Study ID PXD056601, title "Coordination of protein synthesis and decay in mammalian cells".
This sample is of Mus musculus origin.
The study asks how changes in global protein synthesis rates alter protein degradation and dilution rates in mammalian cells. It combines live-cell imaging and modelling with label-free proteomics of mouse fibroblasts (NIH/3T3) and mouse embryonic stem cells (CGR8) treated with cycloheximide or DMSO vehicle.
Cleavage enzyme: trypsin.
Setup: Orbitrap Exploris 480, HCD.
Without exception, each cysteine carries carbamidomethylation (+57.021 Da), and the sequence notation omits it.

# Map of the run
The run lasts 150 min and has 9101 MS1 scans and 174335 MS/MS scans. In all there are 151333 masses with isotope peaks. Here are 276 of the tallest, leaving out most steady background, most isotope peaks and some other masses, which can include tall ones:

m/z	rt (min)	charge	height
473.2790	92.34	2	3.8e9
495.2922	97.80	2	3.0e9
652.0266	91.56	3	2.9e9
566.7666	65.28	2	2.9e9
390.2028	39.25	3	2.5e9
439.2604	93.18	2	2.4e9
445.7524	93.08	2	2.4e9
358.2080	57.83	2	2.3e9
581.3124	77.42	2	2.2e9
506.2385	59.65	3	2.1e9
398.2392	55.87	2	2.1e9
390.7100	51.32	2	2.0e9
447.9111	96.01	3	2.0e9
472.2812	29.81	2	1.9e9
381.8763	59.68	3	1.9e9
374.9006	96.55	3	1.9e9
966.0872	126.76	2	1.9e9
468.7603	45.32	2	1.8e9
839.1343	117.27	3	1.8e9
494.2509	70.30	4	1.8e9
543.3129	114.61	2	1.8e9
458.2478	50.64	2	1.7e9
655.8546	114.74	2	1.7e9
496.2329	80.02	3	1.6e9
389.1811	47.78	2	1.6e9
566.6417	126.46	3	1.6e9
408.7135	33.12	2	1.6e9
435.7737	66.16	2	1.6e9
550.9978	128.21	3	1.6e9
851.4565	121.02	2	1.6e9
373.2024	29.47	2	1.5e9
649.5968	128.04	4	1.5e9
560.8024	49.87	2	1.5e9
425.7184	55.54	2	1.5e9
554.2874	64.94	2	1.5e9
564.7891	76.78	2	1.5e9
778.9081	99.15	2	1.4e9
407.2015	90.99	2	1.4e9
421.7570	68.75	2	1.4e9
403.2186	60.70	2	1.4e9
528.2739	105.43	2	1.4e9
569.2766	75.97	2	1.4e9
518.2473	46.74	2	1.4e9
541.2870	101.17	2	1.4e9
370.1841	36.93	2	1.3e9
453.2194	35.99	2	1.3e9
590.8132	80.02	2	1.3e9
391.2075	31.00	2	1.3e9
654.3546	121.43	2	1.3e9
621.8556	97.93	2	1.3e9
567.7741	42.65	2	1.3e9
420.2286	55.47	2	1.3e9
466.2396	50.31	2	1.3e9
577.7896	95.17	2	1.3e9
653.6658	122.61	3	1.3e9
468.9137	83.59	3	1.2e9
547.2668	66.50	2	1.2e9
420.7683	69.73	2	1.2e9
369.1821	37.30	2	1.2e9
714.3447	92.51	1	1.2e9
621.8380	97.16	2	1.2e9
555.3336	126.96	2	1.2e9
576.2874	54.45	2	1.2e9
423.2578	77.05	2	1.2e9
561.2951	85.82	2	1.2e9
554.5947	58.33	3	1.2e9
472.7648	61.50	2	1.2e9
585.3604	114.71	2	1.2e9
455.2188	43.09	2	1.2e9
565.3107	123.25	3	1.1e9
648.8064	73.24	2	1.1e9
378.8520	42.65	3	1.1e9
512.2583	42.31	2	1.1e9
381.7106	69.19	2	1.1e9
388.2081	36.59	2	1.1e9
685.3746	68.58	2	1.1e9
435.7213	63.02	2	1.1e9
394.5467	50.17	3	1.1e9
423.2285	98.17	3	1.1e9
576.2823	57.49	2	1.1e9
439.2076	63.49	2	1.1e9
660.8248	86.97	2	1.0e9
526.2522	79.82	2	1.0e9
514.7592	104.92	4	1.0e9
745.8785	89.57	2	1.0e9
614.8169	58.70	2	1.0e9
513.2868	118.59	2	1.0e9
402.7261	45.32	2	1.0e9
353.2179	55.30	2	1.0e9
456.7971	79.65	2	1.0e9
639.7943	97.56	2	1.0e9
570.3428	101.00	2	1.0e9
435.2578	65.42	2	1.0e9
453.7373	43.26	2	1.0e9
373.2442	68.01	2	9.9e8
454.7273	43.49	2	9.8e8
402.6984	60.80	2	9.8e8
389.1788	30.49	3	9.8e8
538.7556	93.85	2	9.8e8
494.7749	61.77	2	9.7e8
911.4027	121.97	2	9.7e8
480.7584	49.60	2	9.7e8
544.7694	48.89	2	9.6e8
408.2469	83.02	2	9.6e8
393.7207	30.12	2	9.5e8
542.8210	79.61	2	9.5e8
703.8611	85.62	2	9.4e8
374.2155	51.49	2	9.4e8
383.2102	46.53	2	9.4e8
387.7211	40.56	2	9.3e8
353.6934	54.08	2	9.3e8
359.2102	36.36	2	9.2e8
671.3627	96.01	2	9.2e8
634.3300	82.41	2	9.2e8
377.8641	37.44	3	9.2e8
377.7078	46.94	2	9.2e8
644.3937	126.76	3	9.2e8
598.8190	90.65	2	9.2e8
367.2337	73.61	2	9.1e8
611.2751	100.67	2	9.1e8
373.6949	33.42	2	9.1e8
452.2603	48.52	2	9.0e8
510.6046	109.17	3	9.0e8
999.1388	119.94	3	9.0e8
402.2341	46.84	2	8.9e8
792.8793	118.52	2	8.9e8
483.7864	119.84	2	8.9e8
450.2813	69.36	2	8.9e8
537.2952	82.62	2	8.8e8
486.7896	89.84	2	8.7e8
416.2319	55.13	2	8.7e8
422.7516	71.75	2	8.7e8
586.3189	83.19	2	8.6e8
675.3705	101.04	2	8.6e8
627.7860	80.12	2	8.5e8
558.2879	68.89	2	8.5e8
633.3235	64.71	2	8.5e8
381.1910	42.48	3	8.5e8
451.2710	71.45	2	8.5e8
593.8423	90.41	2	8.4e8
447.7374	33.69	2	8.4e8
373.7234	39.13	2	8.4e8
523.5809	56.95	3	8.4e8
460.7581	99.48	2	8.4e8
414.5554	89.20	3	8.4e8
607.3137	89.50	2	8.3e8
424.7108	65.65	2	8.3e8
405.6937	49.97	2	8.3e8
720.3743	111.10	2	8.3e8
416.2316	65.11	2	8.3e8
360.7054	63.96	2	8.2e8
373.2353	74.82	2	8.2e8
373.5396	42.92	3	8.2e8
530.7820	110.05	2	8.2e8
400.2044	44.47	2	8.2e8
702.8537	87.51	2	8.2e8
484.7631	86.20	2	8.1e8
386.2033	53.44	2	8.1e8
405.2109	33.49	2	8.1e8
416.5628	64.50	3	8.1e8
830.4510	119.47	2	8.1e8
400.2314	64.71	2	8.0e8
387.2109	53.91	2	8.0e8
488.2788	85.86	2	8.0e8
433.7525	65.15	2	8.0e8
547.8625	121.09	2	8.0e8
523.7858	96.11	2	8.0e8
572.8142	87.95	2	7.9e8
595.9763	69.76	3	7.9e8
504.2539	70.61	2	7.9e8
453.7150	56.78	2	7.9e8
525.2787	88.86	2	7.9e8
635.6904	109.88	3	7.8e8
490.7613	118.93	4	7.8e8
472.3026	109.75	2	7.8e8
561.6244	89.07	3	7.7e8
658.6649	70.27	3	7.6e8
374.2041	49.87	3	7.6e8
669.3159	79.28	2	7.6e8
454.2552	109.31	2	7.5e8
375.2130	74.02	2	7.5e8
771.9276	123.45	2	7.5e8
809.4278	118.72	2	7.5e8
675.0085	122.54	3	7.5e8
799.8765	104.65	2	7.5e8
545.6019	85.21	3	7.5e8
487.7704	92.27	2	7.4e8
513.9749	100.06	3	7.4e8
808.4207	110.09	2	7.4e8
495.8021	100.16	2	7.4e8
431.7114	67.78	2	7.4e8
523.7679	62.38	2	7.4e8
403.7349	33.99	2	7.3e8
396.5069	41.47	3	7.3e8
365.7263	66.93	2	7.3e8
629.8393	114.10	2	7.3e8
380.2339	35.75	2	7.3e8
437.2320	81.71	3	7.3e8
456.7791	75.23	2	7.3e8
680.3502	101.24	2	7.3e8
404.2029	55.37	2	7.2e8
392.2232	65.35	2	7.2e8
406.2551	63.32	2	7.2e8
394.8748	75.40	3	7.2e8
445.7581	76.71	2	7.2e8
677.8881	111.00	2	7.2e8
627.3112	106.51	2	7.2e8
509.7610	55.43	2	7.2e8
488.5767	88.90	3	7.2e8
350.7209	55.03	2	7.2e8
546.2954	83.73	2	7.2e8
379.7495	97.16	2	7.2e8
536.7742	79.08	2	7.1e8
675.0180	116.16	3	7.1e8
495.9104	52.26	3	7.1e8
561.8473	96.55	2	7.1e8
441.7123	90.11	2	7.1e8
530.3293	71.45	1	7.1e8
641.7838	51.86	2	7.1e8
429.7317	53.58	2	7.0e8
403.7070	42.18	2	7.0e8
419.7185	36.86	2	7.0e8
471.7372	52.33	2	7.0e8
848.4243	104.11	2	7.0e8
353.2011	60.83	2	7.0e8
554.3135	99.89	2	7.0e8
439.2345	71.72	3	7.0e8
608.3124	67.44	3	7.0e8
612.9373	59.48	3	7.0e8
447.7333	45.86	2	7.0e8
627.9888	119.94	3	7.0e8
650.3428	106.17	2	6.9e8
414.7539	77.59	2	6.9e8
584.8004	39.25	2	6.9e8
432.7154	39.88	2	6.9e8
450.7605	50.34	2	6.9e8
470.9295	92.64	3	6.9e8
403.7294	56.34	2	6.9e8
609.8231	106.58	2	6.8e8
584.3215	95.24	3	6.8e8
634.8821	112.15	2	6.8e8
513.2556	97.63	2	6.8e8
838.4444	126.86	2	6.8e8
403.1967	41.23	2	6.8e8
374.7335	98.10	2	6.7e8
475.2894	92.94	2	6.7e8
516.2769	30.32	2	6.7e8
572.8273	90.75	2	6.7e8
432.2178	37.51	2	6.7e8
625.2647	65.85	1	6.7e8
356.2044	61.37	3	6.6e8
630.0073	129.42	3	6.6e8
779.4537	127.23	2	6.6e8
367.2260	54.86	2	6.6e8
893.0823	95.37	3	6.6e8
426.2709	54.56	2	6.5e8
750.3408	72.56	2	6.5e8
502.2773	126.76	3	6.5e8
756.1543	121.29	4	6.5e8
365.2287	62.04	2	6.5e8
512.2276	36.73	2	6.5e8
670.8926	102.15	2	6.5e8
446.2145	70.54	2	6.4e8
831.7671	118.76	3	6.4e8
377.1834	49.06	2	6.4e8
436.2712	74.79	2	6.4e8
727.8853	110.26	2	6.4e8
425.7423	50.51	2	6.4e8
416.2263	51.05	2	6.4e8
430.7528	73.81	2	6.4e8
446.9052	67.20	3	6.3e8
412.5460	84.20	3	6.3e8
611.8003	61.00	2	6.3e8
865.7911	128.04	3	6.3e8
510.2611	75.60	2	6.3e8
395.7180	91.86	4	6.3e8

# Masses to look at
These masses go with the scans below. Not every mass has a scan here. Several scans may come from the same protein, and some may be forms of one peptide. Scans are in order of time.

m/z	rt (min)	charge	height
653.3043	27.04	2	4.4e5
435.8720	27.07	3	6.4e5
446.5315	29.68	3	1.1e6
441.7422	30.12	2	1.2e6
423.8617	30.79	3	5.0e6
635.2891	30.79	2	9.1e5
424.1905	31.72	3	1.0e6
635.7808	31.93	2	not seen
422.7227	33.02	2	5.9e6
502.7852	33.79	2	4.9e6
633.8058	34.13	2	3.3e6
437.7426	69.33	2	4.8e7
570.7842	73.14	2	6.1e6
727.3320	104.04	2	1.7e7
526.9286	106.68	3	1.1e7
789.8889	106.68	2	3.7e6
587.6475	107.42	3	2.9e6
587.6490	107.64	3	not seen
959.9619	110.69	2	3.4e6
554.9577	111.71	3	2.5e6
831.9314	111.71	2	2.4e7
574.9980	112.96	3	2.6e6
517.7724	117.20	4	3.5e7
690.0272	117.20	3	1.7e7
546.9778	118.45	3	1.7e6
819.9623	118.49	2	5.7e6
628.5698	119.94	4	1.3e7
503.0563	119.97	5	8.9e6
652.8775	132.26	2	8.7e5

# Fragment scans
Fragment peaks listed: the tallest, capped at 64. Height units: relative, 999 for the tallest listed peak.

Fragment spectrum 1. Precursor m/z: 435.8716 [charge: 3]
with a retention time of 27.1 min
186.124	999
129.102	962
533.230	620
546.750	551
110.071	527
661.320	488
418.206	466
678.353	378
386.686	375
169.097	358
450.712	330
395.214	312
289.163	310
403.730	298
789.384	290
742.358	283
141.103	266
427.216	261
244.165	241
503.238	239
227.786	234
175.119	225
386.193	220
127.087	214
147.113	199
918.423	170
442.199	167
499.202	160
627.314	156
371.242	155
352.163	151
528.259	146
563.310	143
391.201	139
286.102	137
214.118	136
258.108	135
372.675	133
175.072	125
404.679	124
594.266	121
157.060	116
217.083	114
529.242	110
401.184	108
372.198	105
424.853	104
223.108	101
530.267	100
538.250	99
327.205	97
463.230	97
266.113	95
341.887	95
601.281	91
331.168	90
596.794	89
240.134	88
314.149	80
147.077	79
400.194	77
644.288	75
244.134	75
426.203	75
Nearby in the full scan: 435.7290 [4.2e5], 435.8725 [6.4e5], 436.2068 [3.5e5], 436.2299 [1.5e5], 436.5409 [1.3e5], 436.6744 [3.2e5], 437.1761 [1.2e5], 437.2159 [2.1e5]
Peak identities: 175.119 is y(1), 289.163 is y(2), 418.206 is y(3), 533.230 is y(4), 661.320 is y(5), 331.168 is y(5)++, 789.384 is y(6), 918.423 is y(7), 503.238 is y(8)++, 546.750 is y(9)++, 214.118 is b(2), 400.194 is y(3)-H2O, 401.184 is y(3)-NH3, 644.288 is y(5)-NH3, 386.193 is y(6)-H2O++, 386.686 is y(6)-NH3++, 450.712 is y(7)-H2O++, 186.124 is a(2), 147.077 is int. SS-CO, 157.060 is int. SS-H2O, 175.072 is int. SS, 217.083 is int. SE, 258.108 is int. EQ
What it could be:
1. NVSSEQKDENR	0.99
From: MAP/microtubule affinity-regulating kinase 3 (Mark3, Q03141)

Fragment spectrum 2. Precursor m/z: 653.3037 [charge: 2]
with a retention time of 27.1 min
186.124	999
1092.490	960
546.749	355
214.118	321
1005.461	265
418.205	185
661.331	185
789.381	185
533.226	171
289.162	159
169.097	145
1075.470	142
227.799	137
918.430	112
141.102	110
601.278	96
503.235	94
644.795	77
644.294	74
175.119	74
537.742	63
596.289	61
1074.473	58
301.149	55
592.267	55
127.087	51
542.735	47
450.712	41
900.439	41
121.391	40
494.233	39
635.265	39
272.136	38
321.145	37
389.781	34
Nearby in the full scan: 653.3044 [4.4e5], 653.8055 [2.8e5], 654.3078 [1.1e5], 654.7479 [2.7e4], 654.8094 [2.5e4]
The same neutral mass as scan 1, at another charge and at about the same time. Recurring here: scan 1's y(2), y(3), y(4), y(5), y(6), y(7), y(8)++ and y(9)++.
Peak identities: 175.119 is y(1), 289.162 is y(2), 418.205 is y(3), 533.226 is y(4), 661.331 is y(5), 789.381 is y(6), 918.430 is y(7), 1005.461 is y(8), 503.235 is y(8)++, 1092.490 is y(9), 546.749 is y(9)++, 596.289 is y(10)++, 214.118 is b(2), 301.149 is b(3), 272.136 is y(2)-NH3, 450.712 is y(7)-H2O++, 494.233 is y(8)-H2O++, 1074.473 is y(9)-H2O, 1075.470 is y(9)-NH3, 537.742 is y(9)-H2O++, 186.124 is a(2), 644.294 is prec-H2O++, 644.795 is prec-NH3++
What it could be:
1. NVSSEQKDENR	0.99
From: MAP/microtubule affinity-regulating kinase 3 (Mark3, Q03141)

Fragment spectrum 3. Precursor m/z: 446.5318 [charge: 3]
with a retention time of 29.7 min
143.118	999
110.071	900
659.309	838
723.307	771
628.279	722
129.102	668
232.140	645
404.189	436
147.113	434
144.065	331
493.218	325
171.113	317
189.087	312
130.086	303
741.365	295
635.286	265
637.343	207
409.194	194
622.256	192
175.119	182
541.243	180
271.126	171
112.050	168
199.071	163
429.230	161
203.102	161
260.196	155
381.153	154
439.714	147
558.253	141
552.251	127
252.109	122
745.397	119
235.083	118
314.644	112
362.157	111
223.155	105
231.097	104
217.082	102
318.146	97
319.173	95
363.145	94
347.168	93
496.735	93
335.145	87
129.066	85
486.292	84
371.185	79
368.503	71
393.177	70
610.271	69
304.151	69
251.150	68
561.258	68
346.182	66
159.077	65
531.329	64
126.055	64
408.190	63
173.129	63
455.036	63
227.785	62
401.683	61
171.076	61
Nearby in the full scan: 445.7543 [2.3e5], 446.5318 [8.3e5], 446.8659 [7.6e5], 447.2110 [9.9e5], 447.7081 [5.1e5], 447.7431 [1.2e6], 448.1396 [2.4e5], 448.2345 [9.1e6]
Peak identities: 175.119 is y(1), 232.140 is y(2), 347.168 is y(3), 404.189 is y(4), 541.243 is y(5), 271.126 is y(5)++, 628.279 is y(6), 314.644 is y(6)++, 741.365 is y(7), 371.185 is y(7)++, 439.714 is y(8)++, 496.735 is y(9)++, 561.258 is y(10)++, 408.190 is y(11)+++, 217.082 is b(2), 610.271 is y(6)-H2O, 552.251 is y(10)-H2O++, 199.071 is b(2)-H2O, 189.087 is a(2), 381.153 is int. ENH, 110.071 is H immonium
What it could be:
1. DTENHISHGDGR	0.99
From: MAP/microtubule affinity-regulating kinase 3 (Mark3, Q03141)
Another precursor seems to contribute: AVTEM[Oxidation]NGR, 2+, precursor 447.21. Ions: 171.113 is b(2), 346.182 is y(3), 493.218 is y(4), 622.256 is y(5), 723.307 is y(6)

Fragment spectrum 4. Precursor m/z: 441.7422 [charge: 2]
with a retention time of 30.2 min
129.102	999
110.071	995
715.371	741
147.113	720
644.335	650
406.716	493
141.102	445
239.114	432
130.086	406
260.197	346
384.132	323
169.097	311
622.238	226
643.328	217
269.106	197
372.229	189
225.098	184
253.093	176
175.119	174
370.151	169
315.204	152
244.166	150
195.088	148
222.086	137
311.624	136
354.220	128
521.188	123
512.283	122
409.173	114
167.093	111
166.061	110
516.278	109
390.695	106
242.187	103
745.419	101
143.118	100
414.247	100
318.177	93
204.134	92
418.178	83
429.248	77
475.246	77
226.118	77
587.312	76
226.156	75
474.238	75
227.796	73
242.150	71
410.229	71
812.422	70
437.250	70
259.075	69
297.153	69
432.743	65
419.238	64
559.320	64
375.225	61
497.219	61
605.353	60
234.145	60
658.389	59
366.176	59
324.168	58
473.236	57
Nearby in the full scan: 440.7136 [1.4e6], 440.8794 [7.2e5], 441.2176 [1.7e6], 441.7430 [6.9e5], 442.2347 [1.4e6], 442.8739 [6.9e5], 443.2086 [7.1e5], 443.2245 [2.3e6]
Peak identities: 147.113 is y(1), 204.134 is y(2), 318.177 is y(3), 559.320 is y(5), 658.389 is y(6), 745.419 is y(7), 225.098 is b(2), 324.168 is b(3), 437.250 is b(4), 129.102 is y(1)-H2O, 130.086 is y(1)-NH3, 419.238 is b(4)-H2O, 432.743 is prec-H2O++, 110.071 is H immonium
What it could be:
1. HSVIQNGK	0.99
From: MAP/microtubule affinity-regulating kinase 3 (Mark3, Q03141)

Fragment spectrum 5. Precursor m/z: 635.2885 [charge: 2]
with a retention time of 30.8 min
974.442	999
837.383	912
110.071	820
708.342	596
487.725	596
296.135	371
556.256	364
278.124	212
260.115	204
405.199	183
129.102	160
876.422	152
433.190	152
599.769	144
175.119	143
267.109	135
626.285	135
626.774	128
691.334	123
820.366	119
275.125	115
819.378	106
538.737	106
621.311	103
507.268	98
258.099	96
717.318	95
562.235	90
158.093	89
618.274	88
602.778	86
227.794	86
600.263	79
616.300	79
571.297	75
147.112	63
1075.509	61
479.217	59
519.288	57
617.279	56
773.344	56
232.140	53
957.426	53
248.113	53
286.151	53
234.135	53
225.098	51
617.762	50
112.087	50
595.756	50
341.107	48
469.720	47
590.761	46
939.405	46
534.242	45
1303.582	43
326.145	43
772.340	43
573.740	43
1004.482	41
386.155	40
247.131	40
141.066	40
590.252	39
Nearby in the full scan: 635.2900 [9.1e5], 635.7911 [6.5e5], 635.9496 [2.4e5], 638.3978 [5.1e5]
Peak identities: 175.119 is y(1), 232.140 is y(2), 507.268 is y(5), 621.311 is y(6), 708.342 is y(7), 837.383 is y(8), 974.442 is y(9), 487.725 is y(9)++, 556.256 is y(10)++, 599.769 is y(11)++, 296.135 is b(3), 433.190 is b(4), 562.235 is b(5), 158.093 is y(1)-NH3, 286.151 is y(3)-NH3, 819.378 is y(8)-H2O, 820.366 is y(8)-NH3, 957.426 is y(9)-NH3, 479.217 is y(9)-NH3++, 590.761 is y(11)-H2O++, 141.066 is b(2)-H2O, 278.124 is b(3)-H2O, 405.199 is a(4), 534.242 is a(5), 626.285 is prec-H2O++, 626.774 is prec-NH3++, 225.098 is int. SH, 247.131 is int. HH-CO, 267.109 is int. HE, 275.125 is int. HH, 110.071 is H immonium, 112.087 is R-NH3 immonium
What it could be:
1. ASHHESNGFAGR	0.99
From: non-specific serine/threonine protein kinase (mKIAA0687, Q6ZQ68)

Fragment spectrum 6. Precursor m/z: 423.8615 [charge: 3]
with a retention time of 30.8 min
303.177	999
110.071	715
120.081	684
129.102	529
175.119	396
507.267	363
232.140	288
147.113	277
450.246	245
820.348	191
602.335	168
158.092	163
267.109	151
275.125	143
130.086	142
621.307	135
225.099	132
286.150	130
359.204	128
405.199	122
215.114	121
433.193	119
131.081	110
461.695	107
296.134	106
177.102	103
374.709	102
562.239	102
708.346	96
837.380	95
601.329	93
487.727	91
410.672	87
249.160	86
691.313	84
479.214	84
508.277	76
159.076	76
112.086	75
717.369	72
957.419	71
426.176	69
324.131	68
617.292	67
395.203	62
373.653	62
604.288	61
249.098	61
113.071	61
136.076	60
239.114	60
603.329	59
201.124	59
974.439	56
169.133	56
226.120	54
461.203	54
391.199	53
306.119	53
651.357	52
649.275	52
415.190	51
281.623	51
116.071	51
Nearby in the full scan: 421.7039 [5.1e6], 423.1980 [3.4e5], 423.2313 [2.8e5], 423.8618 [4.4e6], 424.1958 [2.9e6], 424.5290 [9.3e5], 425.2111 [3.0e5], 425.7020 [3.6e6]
Same neutral mass as scan 5, at another charge and at about the same time. Shared peaks include that scan's y(1), y(2), y(5), y(6), y(7), y(8), y(9) and y(9)++.
Peak identities: 175.119 is y(1), 232.140 is y(2), 303.177 is y(3), 450.246 is y(4), 507.267 is y(5), 621.307 is y(6), 708.346 is y(7), 837.380 is y(8), 974.439 is y(9), 487.727 is y(9)++, 159.076 is b(2), 296.134 is b(3), 433.193 is b(4), 562.239 is b(5), 281.623 is b(5)++, 649.275 is b(6), 820.348 is b(8), 410.672 is b(8)++, 158.092 is y(1)-NH3, 215.114 is y(2)-NH3, 286.150 is y(3)-NH3, 604.288 is y(6)-NH3, 691.313 is y(7)-NH3, 957.419 is y(9)-NH3, 479.214 is y(9)-NH3++, 415.190 is b(4)-H2O, 373.653 is b(7)-NH3++, 131.081 is a(2), 405.199 is a(4), 225.099 is int. SH, 239.114 is int. HE-CO, 249.098 is int. HE-H2O, 267.109 is int. HE, 275.125 is int. HH, 110.071 is H immonium, 112.086 is R-NH3 immonium, 120.081 is F immonium
What it could be:
1. ASHHESNGFAGR	0.99
From: non-specific serine/threonine protein kinase (mKIAA0687, Q6ZQ68)

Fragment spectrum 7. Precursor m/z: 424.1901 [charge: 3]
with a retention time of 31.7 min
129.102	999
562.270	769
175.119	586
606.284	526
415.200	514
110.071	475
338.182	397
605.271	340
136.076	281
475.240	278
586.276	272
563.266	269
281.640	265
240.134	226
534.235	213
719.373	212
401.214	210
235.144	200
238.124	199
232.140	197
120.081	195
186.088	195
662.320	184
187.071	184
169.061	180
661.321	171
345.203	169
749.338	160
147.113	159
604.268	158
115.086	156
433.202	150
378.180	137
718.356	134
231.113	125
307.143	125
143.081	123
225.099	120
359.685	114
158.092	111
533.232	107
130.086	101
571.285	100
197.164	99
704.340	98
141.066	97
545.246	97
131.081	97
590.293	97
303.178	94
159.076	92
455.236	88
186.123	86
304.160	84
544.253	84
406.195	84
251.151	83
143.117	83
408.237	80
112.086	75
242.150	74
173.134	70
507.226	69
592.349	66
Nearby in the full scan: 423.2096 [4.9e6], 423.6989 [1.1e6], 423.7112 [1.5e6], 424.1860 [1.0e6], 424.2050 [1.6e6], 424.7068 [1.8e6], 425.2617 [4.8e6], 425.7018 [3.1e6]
Peak identities: 175.119 is y(1), 232.140 is y(2), 303.178 is y(3), 159.076 is b(2), 158.092 is y(1)-NH3, 605.271 is y(6)-NH3, 141.066 is b(2)-H2O, 131.081 is a(2), 110.071 is H immonium, 112.086 is R-NH3 immonium, 120.081 is F immonium
What it could be:
1. ASHHESN[Deamidated]GFAGR	0.40
From: non-specific serine/threonine protein kinase (mKIAA0687, Q6ZQ68), if the peptide is right

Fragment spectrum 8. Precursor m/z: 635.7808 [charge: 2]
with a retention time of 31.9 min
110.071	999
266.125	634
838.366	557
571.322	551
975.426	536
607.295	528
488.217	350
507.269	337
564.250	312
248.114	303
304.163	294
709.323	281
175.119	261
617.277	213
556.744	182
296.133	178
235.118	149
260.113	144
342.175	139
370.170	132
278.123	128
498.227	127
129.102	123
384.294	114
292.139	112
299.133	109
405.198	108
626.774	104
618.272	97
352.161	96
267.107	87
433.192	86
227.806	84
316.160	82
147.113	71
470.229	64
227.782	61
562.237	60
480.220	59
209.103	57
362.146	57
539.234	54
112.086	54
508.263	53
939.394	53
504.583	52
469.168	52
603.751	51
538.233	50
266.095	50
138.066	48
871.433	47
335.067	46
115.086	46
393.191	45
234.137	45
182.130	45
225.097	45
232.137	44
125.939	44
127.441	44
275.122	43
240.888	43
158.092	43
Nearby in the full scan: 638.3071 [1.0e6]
Compared with scan 6, this peptide measures about 0.98 Da heavier. Shared peaks include that scan's b(3), b(4), b(5), y(1), y(2) and y(5). Shifted by that mass, divided by the ion's charge: scan 6's y(7) to 709.323, y(8) to 838.366, y(9) to 975.426, y(9)++ to 488.217.
Peak identities: 175.119 is y(1), 232.137 is y(2), 507.269 is y(5), 709.323 is y(7), 838.366 is y(8), 975.426 is y(9), 488.217 is y(9)++, 556.744 is y(10)++, 296.133 is b(3), 433.192 is b(4), 562.237 is b(5), 158.092 is y(1)-NH3, 278.123 is b(3)-H2O, 405.198 is a(4), 626.774 is prec-H2O++, 225.097 is int. SH, 267.107 is int. HE, 275.122 is int. HH, 469.168 is int. HESN[Deamidated], 110.071 is H immonium, 112.086 is R-NH3 immonium
What it could be:
1. ASHHESN[Deamidated]GFAGR	0.95
From: non-specific serine/threonine protein kinase (mKIAA0687, Q6ZQ68)

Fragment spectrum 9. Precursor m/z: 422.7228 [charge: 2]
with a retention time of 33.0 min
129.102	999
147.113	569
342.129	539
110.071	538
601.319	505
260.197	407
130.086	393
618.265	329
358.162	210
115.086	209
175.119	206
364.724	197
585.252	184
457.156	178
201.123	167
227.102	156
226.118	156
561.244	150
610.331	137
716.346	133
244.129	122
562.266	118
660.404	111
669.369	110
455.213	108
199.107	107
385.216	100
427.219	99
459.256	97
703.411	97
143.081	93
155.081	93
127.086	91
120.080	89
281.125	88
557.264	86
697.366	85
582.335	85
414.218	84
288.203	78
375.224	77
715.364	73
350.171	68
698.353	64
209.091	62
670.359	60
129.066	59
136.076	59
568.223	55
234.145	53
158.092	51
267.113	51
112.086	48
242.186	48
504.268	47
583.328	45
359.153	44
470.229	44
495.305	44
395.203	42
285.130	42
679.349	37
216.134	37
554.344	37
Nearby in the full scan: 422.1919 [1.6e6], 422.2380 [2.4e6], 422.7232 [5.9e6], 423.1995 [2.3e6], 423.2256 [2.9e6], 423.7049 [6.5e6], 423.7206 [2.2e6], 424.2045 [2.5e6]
Peak identities: 147.113 is y(1), 260.197 is y(2), 375.224 is y(3), 504.268 is y(4), 601.319 is y(5), 716.346 is y(6), 244.129 is b(2), 470.229 is b(4), 585.252 is b(5), 129.102 is y(1)-H2O, 130.086 is y(1)-NH3, 242.186 is y(2)-H2O, 226.118 is b(2)-H2O, 227.102 is b(2)-NH3, 568.223 is b(5)-NH3, 216.134 is a(2), 342.129 is int. DPE, 358.162 is int. EDI, 455.213 is int. PEDI, 457.156 is int. DPED
What it could be:
1. KDPEDIK	0.99
From: Sorting nexin-15 (Snx15, Q91WE1)

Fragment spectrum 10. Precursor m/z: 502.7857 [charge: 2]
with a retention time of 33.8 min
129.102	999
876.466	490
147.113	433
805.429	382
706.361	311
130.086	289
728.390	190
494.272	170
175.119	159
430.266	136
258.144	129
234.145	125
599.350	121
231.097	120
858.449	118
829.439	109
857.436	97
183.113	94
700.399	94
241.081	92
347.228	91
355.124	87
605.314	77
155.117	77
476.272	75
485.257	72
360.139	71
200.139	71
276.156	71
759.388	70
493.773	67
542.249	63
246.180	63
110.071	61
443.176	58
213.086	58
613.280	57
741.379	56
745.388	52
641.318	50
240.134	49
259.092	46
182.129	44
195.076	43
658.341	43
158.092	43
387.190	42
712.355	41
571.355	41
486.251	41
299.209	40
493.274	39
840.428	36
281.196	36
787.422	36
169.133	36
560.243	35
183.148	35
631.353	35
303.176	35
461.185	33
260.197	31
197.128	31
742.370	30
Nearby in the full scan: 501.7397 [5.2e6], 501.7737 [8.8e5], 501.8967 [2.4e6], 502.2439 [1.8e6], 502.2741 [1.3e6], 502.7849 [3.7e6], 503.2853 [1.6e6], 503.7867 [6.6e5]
Peak identities: 147.113 is y(1), 246.180 is y(2), 347.228 is y(3), 476.272 is y(4), 605.314 is y(5), 706.361 is y(6), 805.429 is y(7), 876.466 is y(8), 200.139 is b(2), 299.209 is b(3), 658.341 is b(6), 759.388 is b(7), 858.449 is b(8), 129.102 is y(1)-H2O, 130.086 is y(1)-NH3, 787.422 is y(7)-H2O, 182.129 is b(2)-H2O, 183.113 is b(2)-NH3, 281.196 is b(3)-H2O, 641.318 is b(6)-NH3, 741.379 is b(7)-H2O, 494.272 is prec-NH3++, 213.086 is int. TE-H2O, 231.097 is int. TE, 241.081 is int. EE-H2O, 259.092 is int. EE, 360.139 is int. TEE, 461.185 is int. TEET
What it could be:
1. KAVTEETVK	0.99
From: Tryptophan--tRNA ligase, cytoplasmic (Wars1, P32921)

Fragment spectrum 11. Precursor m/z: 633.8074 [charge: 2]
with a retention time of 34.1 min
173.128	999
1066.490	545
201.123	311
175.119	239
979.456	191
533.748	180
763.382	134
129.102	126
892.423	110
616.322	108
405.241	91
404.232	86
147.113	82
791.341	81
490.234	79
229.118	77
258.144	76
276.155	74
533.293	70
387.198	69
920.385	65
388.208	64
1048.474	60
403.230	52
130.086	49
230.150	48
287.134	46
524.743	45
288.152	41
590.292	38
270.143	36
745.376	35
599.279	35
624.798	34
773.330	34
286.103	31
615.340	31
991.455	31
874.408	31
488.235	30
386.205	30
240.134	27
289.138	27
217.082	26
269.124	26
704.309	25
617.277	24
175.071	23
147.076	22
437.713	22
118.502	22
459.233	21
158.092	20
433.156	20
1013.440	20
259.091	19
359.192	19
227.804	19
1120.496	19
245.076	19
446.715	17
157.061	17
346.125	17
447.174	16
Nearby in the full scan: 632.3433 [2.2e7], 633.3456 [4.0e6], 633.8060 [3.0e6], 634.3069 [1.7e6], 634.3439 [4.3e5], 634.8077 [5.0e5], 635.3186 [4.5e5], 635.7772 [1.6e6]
Peak identities: 147.113 is y(1), 276.155 is y(2), 533.293 is y(4), 763.382 is y(6), 892.423 is y(7), 446.715 is y(7)++, 979.456 is y(8), 490.234 is y(8)++, 1066.490 is y(9), 533.748 is y(9)++, 590.292 is y(10)++, 201.123 is b(2), 288.152 is b(3), 991.455 is b(9), 1120.496 is b(10), 129.102 is y(1)-H2O, 130.086 is y(1)-NH3, 258.144 is y(2)-H2O, 745.376 is y(6)-H2O, 874.408 is y(7)-H2O, 437.713 is y(7)-H2O++, 1048.474 is y(9)-H2O, 524.743 is y(9)-H2O++, 270.143 is b(3)-H2O, 173.128 is a(2), 624.798 is prec-H2O++, 147.076 is int. SS-CO, 157.061 is int. SS-H2O, 175.071 is int. SS, 217.082 is int. SE, 230.150 is int. TK, 259.091 is int. EE, 346.125 is int. SEE, 359.192 is int. ETK, 433.156 is int. SSEE, 447.174 is int. SEET, 488.235 is int. EETK
What it could be:
1. SLSSEETKEEK	0.99
From: Steroid receptor RNA activator 1 (Sra1, Q80VJ2)

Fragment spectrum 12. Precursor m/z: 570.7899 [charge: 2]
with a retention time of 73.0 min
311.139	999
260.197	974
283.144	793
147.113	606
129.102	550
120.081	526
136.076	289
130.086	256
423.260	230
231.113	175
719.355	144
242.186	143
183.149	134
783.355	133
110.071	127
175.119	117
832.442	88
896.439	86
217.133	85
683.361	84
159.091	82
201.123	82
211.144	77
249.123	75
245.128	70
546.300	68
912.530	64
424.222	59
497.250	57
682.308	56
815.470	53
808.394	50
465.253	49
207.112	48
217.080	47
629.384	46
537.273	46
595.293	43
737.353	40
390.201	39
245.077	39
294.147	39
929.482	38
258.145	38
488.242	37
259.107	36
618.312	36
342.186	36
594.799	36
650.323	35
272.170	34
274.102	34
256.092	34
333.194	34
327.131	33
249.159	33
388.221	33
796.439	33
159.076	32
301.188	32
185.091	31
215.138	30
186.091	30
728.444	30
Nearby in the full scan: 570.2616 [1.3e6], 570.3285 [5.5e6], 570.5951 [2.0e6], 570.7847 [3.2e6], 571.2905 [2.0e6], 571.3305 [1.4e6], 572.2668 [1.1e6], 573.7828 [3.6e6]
Peak identities: 147.113 is y(1), 333.194 is y(2), 546.300 is y(5), 683.361 is y(6), 342.186 is y(6)++, 796.439 is y(7), 274.102 is b(3), 595.293 is b(6), 737.353 is b(8), 808.394 is b(9), 129.102 is y(1)-H2O, 130.086 is y(1)-NH3, 256.092 is b(3)-H2O, 327.131 is b(4)-H2O, 719.355 is b(8)-H2O, 110.071 is H immonium, 159.091 is W immonium
What it could be:
1. GDTALHAAAWK	0.99
From: Osteoclast-stimulating factor 1 (Ostf1, Q62422)

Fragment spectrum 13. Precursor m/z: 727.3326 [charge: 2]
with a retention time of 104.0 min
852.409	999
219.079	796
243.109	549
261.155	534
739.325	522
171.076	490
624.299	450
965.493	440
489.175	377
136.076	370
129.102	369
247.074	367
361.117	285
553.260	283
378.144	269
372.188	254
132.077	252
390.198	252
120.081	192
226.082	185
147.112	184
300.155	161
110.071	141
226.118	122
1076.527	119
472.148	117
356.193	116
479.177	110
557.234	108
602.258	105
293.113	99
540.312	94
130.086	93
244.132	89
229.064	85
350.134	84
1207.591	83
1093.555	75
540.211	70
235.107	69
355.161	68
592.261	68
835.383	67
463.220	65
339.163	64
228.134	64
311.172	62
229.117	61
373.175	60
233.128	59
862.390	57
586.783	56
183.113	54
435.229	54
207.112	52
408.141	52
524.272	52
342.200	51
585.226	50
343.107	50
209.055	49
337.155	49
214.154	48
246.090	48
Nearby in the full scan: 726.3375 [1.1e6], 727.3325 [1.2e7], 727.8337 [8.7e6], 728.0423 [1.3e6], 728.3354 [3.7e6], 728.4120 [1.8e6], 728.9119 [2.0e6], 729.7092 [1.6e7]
Peak identities: 147.112 is y(1), 261.155 is y(2), 390.198 is y(3), 553.260 is y(4), 624.299 is y(5), 739.325 is y(6), 852.409 is y(7), 965.493 is y(8), 1093.555 is y(9), 1207.591 is y(10), 247.074 is b(2), 361.117 is b(3), 489.175 is b(4), 602.258 is b(5), 129.102 is y(1)-H2O, 130.086 is y(1)-NH3, 244.132 is y(2)-NH3, 372.188 is y(3)-H2O, 373.175 is y(3)-NH3, 835.383 is y(7)-NH3, 1076.527 is y(9)-NH3, 229.064 is b(2)-H2O, 343.107 is b(3)-H2O, 472.148 is b(4)-NH3, 219.079 is a(2), 207.112 is int. AY-CO, 229.117 is int. LD, 235.107 is int. AY, 243.109 is int. NQ, 246.090 is int. MN, 293.113 is int. YE, 300.155 is int. LDA, 342.200 is int. ILD, 350.134 is int. DAY, 356.193 is int. NQI, 463.220 is int. LDAY, 479.177 is int. DAYE, 136.076 is Y immonium
What it could be:
1. DMNQILDAYENK	0.99
From: Tryptophan--tRNA ligase, cytoplasmic (Wars1, P32921)

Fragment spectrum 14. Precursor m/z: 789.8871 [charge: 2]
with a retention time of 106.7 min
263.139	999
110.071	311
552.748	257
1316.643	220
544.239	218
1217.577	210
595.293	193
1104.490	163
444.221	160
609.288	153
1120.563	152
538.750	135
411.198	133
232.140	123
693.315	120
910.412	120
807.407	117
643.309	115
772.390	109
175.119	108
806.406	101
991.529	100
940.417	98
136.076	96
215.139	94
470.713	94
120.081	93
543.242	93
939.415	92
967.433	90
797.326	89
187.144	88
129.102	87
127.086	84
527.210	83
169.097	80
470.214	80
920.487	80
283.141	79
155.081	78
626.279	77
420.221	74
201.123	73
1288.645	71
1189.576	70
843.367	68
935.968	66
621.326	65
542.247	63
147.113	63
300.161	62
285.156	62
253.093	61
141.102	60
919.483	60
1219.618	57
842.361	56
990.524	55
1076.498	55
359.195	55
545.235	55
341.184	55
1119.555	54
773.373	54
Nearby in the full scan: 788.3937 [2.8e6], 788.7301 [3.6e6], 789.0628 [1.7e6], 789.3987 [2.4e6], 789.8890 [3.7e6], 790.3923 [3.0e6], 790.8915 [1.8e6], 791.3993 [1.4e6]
Peak identities: 263.139 is y(2), 155.081 is b(2), 797.326 is b(8), 910.412 is b(9), 967.433 is b(10), 1104.490 is b(11), 552.748 is b(11)++, 1217.577 is b(12), 609.288 is b(12)++, 1316.643 is b(13), 127.086 is a(2), 1076.498 is a(11), 1189.576 is a(12), 1288.645 is a(13), 110.071 is H immonium, 120.081 is F immonium
What it could be:
1. GPSSEAMHLGHLVPF	0.99
From: Tryptophan--tRNA ligase, cytoplasmic (Wars1, P32921)

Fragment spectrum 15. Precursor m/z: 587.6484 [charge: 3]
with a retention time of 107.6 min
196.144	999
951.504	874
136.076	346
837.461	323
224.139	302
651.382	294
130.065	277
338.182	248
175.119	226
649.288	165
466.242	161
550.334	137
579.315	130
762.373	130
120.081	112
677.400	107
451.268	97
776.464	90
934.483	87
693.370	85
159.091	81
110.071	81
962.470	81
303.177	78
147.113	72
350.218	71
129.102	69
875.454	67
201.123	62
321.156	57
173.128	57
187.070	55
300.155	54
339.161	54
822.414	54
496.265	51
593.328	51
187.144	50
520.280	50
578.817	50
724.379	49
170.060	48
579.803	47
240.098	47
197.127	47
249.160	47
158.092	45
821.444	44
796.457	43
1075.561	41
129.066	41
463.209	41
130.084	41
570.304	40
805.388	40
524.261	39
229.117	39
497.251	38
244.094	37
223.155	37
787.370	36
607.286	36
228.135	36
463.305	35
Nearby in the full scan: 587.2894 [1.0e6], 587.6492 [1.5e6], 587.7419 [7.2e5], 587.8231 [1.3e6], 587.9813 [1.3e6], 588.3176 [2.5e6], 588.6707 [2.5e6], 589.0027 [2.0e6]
Peak identities: 175.119 is y(1), 303.177 is y(3), 466.242 is y(4), 579.315 is y(5), 693.370 is y(6), 822.414 is y(7), 350.218 is b(3), 463.305 is b(4), 677.400 is b(6), 776.464 is b(7), 158.092 is y(1)-NH3, 805.388 is y(7)-NH3, 110.071 is H immonium, 136.076 is Y immonium
What it could be:
1. IVHIVDVYENLYAGR	0.99
From: MAP kinase-activated protein kinase 2 (Mapkapk2, P49138)

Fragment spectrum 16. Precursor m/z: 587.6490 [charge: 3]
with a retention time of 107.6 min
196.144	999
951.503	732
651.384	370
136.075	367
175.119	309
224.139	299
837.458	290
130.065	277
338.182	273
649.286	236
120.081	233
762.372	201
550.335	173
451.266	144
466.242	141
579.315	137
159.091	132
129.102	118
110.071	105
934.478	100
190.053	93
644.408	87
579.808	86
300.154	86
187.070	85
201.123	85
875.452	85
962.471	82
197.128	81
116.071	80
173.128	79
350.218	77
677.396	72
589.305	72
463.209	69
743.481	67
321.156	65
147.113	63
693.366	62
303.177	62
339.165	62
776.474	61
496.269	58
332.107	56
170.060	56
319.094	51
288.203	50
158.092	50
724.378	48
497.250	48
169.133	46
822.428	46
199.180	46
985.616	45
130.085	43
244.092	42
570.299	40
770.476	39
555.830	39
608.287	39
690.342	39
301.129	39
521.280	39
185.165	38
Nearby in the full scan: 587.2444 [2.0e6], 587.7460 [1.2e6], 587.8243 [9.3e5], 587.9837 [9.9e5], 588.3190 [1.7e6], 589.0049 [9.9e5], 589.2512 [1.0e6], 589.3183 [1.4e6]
The same precursor as scan 15 and at about the same time. Recurring here: that scan's b(3), b(6), b(7), y(1), y(3), y(4), y(5) and y(6).
Peak identities: 175.119 is y(1), 303.177 is y(3), 466.242 is y(4), 579.315 is y(5), 693.366 is y(6), 350.218 is b(3), 677.396 is b(6), 776.474 is b(7), 158.092 is y(1)-NH3, 185.165 is a(2), 110.071 is H immonium, 136.075 is Y immonium
What it could be:
1. IVHIVDVYENLYAGR	0.95
From: MAP kinase-activated protein kinase 2 (Mapkapk2, P49138)

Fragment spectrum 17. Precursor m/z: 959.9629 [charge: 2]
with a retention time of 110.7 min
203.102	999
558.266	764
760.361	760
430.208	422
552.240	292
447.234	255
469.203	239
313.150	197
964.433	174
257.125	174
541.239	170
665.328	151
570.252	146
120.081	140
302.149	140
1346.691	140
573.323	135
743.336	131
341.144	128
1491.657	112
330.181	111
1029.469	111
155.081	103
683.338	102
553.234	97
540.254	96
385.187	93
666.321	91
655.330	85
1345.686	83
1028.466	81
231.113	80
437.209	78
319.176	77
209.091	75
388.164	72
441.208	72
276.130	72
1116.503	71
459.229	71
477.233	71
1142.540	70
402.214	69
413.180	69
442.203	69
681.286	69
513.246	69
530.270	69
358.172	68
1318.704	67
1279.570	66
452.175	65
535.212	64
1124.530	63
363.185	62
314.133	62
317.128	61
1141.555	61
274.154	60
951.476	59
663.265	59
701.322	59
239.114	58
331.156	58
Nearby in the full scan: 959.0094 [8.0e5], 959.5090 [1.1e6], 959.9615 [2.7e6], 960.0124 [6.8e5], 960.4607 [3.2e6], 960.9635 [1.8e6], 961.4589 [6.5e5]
Peak identities: 203.102 is y(2), 331.156 is y(3), 760.361 is y(7), 477.233 is b(4), 313.150 is y(3)-H2O, 314.133 is y(3)-NH3, 441.208 is y(4)-H2O, 743.336 is y(7)-NH3, 231.113 is b(2)-H2O, 330.181 is b(3)-H2O, 1028.466 is b(9)-H2O, 1141.555 is b(10)-H2O, 1142.540 is b(10)-NH3, 302.149 is int. PGF, 341.144 is int. PEN, 430.208 is int. PGFQ, 469.203 is int. PENQ, 558.266 is int. PGFQQ, 570.252 is int. PENQT, 683.338 is int. PENQTI, 120.081 is F immonium
What it could be:
1. FTVEPENQTIPGFQQPS	0.90
From: Steroid receptor RNA activator 1 (Sra1, Q80VJ2)
Another precursor seems to contribute: MGQAVPAPAGAPPGGQPDYSAAWAEYYR, 3+, precursor 960.12. Ions: 317.128 is b(3), 388.164 is b(4), 701.322 is y(5), 951.476 is b(11), 1116.503 is y(9), 1279.570 is y(10), 1491.657 is y(12)

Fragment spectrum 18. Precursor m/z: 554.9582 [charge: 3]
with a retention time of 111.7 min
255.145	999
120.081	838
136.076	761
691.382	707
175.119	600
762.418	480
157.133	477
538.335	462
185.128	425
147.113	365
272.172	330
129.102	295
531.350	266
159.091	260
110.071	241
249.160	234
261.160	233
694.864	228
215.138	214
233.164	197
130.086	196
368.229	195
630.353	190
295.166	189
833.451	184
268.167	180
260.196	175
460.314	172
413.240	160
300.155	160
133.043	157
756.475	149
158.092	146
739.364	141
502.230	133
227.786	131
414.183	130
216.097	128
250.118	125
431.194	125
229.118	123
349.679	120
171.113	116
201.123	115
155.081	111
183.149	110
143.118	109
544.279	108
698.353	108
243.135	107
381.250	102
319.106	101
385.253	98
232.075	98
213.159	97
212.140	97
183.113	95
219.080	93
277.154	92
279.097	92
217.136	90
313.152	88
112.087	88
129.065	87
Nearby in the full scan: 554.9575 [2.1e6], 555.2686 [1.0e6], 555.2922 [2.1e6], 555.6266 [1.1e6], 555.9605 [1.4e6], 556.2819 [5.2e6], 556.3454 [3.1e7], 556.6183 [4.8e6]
Peak identities: 147.113 is y(1), 260.196 is y(2), 460.314 is y(4), 531.350 is y(5), 691.382 is y(6), 762.418 is y(7), 833.451 is y(8), 185.128 is b(2), 413.240 is b(4), 544.279 is b(5), 129.102 is y(1)-H2O, 130.086 is y(1)-NH3, 698.353 is b(7)-H2O, 157.133 is a(2), 300.155 is int. ALD, 319.106 is int. CAS, 431.194 is int. ALDM, 133.043 is C(cam) immonium
What it could be:
1. LALDMATNAACASLLK	0.99
From: Osteoclast-stimulating factor 1 (Ostf1, Q62422)

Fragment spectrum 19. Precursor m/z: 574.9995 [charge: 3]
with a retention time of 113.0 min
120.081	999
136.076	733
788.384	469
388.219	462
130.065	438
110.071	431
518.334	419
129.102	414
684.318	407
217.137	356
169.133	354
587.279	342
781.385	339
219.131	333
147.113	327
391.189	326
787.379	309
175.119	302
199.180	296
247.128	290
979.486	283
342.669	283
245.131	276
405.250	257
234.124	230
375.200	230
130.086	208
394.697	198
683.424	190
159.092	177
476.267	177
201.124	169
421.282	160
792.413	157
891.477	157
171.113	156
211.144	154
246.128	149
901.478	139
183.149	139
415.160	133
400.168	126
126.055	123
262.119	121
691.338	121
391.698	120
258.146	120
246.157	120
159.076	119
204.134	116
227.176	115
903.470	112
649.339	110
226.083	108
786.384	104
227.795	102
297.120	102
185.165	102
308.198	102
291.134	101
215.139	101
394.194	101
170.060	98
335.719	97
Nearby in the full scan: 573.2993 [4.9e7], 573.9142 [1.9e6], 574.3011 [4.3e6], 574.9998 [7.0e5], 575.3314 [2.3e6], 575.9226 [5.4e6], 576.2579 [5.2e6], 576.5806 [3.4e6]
Peak identities: 175.119 is y(1), 246.157 is y(2), 375.200 is y(3), 587.279 is y(5), 342.669 is y(6)++, 781.385 is y(7), 979.486 is y(9), 227.176 is b(2), 421.282 is b(4), 518.334 is b(5), 199.180 is a(2), 308.198 is int. LPP, 405.250 is int. LPPP
What it could be:
1. ILPPPLIPTPPPDEAR	0.99
From: Sorting nexin-15 (Snx15, Q91WE1)

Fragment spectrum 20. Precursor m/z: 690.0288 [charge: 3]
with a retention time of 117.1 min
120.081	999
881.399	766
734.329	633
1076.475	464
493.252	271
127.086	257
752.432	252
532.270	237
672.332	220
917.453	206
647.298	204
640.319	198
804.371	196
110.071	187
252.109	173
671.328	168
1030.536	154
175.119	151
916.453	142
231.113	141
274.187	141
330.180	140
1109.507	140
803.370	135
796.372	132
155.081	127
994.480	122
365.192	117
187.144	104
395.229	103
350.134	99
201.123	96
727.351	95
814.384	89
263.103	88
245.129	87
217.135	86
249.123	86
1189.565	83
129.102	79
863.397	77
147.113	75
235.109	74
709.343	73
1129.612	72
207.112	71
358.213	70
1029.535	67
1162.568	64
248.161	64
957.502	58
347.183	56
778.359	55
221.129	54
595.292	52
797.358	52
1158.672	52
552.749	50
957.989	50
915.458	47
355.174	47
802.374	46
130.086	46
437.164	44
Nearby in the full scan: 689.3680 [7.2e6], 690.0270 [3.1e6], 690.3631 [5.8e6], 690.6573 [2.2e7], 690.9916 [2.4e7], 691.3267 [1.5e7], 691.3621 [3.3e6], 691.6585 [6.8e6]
Relative to scan 14, this peptide measures about 489.30 Da heavier. Shared peaks include that scan's b(2) and b(11)++. Shifted by that mass: that scan's y(2) to 752.432 (y(6) here).
Peak identities: 147.113 is y(1), 248.161 is y(2), 395.229 is y(3), 752.432 is y(6), 1158.672 is y(10), 957.502 is y(17)++, 155.081 is b(2), 552.749 is b(11)++, 129.102 is y(1)-H2O, 130.086 is y(1)-NH3, 127.086 is a(2), 358.213 is int. PFI, 110.071 is H immonium, 120.081 is F immonium
What it could be:
1. GPSSEAMHLGHLVPFIFTK	0.90
From: Tryptophan--tRNA ligase, cytoplasmic (Wars1, P32921)
Another precursor seems to contribute: HNIQFSSFDIFSDEEVR, 3+, precursor 690.66. Ions: 175.119 is y(1), 252.109 is b(2), 274.187 is y(2), 365.192 is b(3), 493.252 is b(4), 532.270 is y(4), 640.319 is b(5), 647.298 is y(5), 727.351 is b(6), 734.329 is y(6), 814.384 is b(7), 881.399 is y(7), 994.480 is y(8), 1076.475 is b(9), 1109.507 is y(9), 1189.565 is b(10)

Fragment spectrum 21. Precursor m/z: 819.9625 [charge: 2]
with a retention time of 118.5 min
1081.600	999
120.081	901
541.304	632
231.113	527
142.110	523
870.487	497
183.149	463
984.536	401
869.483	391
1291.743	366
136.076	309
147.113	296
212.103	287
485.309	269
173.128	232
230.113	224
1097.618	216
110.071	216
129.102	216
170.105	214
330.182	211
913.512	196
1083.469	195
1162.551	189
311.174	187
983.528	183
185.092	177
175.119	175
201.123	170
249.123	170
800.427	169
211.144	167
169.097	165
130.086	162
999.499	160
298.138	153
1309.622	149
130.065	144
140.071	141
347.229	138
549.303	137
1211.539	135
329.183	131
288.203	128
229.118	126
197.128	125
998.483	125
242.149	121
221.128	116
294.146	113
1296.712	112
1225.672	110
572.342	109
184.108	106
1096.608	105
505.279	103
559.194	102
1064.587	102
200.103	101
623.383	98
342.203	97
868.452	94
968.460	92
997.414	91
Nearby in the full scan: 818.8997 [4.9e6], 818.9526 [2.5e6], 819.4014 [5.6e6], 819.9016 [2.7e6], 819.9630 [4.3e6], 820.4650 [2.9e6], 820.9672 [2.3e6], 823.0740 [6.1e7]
Peak identities: 147.113 is y(1), 485.309 is y(4), 572.342 is y(5), 800.427 is y(7), 913.512 is y(8), 1081.600 is y(10), 541.304 is y(10)++, 1291.743 is y(12), 249.123 is b(2), 129.102 is y(1)-H2O, 130.086 is y(1)-NH3, 231.113 is b(2)-H2O, 330.182 is b(3)-H2O, 221.128 is a(2), 120.081 is F immonium
What it could be:
1. FTVPIPALNNSPQLK	0.99
From: Sorting nexin-15 (Snx15, Q91WE1)

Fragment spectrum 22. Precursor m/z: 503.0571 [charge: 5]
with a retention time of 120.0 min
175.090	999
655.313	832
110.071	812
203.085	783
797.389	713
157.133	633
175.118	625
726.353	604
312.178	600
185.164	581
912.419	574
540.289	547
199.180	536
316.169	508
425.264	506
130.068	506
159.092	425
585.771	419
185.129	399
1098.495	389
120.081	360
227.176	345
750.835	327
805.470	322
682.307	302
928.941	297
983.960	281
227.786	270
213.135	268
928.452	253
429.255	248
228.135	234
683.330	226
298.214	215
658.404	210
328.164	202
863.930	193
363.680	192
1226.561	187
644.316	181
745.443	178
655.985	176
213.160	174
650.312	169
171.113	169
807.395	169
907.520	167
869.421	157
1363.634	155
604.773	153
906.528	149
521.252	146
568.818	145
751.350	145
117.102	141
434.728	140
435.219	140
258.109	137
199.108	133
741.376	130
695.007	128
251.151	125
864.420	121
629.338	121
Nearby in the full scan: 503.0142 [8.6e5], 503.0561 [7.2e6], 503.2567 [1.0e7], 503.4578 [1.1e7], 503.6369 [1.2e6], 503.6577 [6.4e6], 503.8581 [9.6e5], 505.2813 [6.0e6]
Peak identities: 175.118 is y(1), 312.178 is y(2), 425.264 is y(3), 213.135 is y(3)++, 540.289 is y(4), 655.313 is y(5), 328.164 is y(5)++, 726.353 is y(6), 363.680 is y(6)++, 797.389 is y(7), 912.419 is y(8), 1098.495 is y(9), 1226.561 is y(10), 1363.634 is y(11), 682.307 is y(11)++, 750.835 is y(12)++, 807.395 is y(13)++, 863.930 is y(14)++, 928.452 is y(15)++, 695.007 is y(17)+++, 203.085 is b(2), 316.169 is b(3), 429.255 is b(4), 604.773 is y(10)-H2O++, 983.960 is y(16)-NH3++, 175.090 is a(2), 157.133 is int. AL-CO, 185.129 is int. AL, 185.164 is int. LV-CO, 199.180 is int. LL-CO, 213.160 is int. LV, 227.176 is int. LL, 228.135 is int. VQ, 251.151 is int. LH, 258.109 is int. QE, 298.214 is int. ALL, 110.071 is H immonium, 159.092 is W immonium
What it could be:
1. MALLVQELLHHQWDAADDIHR	0.99
From: Steroid receptor RNA activator 1 (Sra1, Q80VJ2)

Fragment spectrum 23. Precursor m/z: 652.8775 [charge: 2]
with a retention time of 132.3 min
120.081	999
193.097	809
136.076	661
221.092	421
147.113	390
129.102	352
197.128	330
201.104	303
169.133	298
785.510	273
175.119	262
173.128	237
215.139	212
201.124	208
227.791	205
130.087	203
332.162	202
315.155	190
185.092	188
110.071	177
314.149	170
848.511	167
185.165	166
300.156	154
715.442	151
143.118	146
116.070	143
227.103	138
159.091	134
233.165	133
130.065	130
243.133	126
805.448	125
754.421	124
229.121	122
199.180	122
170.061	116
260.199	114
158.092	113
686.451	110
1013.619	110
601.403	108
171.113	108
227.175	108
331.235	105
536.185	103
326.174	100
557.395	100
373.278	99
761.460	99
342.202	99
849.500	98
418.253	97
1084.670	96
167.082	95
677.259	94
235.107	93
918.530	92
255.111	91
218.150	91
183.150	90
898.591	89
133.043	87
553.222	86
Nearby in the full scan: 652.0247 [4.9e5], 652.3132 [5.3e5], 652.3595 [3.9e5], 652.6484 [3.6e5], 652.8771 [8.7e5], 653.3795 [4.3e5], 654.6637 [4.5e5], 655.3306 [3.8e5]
Peak identities: 147.113 is y(1), 218.150 is y(2), 331.235 is y(3), 557.395 is y(5), 686.451 is y(6), 785.510 is y(7), 898.591 is y(8), 1013.619 is y(9), 1084.670 is y(10), 221.092 is b(2), 129.102 is y(1)-H2O, 130.087 is y(1)-NH3, 201.124 is y(2)-NH3, 193.097 is a(2), 300.156 is int. ADI, 342.202 is int. IVQ[Deamidated], 136.076 is Y immonium
What it could be:
1. GYADIVQ[Deamidated]LLLAK	0.99
From: Osteoclast-stimulating factor 1 (Ostf1, Q62422)

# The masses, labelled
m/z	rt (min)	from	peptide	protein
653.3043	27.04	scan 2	NVSSEQKDENR	Mark3
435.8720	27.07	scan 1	NVSSEQKDENR	Mark3
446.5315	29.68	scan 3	DTENHISHGDGR	Mark3
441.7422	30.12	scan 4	HSVIQNGK	Mark3
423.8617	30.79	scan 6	ASHHESNGFAGR	non-specific serine/threonine protein kinase (Q6ZQ68)
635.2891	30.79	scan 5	ASHHESNGFAGR	non-specific serine/threonine protein kinase (Q6ZQ68)
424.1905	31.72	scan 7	ASHHESN[Deamidated]GFAGR (only a guess)	non-specific serine/threonine protein kinase (Q6ZQ68), if the peptide is right
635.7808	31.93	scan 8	ASHHESN[Deamidated]GFAGR	non-specific serine/threonine protein kinase (Q6ZQ68)
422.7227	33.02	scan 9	KDPEDIK	Snx15
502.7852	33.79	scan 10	KAVTEETVK	Wars1
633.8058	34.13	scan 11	SLSSEETKEEK	Sra1
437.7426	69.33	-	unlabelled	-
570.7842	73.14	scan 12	GDTALHAAAWK	Ostf1
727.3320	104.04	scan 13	DMNQILDAYENK	Wars1
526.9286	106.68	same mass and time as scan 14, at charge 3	GPSSEAMHLGHLVPF	Wars1
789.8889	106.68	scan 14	GPSSEAMHLGHLVPF	Wars1
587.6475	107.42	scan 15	IVHIVDVYENLYAGR	Mapkapk2
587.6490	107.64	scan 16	IVHIVDVYENLYAGR	Mapkapk2
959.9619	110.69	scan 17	FTVEPENQTIPGFQQPS	Sra1
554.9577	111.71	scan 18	LALDMATNAACASLLK	Ostf1
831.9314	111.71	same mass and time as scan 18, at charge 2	LALDMATNAACASLLK	Ostf1
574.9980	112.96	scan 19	ILPPPLIPTPPPDEAR	Snx15
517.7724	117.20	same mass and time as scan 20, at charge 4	GPSSEAMHLGHLVPFIFTK	Wars1
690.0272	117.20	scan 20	GPSSEAMHLGHLVPFIFTK	Wars1
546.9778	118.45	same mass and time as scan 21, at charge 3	FTVPIPALNNSPQLK	Snx15
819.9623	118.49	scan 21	FTVPIPALNNSPQLK	Snx15
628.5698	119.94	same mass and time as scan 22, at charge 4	MALLVQELLHHQWDAADDIHR	Sra1
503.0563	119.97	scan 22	MALLVQELLHHQWDAADDIHR	Sra1
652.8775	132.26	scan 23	GYADIVQ[Deamidated]LLLAK	Ostf1

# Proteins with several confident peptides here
- Scans 1, 2, 3 and 4: 3 peptides of MAP/microtubule affinity-regulating kinase 3 (Mark3, Q03141). These scans cover residues 14-25, 519-526 and 641-651 of its 753 residues.
- Scans 9, 19 and 21: 3 peptides of Sorting nexin-15 (Snx15, Q91WE1). These scans cover residues 38-44, 106-120 and 140-155 of its 337 residues.
- Scans 10, 13, 14 and 20: 4 peptides of Tryptophan--tRNA ligase, cytoplasmic (Wars1, P32921). These scans cover residues 146-157, 167-185 and 454-462 of its 481 residues.
- Scans 11, 17 and 22: 3 peptides of Steroid receptor RNA activator 1 (Sra1, Q80VJ2). These scans cover residues 147-167 and 193-220 of its 220 residues.
- Scans 12, 18 and 23: 3 peptides of Osteoclast-stimulating factor 1 (Ostf1, Q62422). These scans cover residues 140-162 and 175-190 of its 215 residues.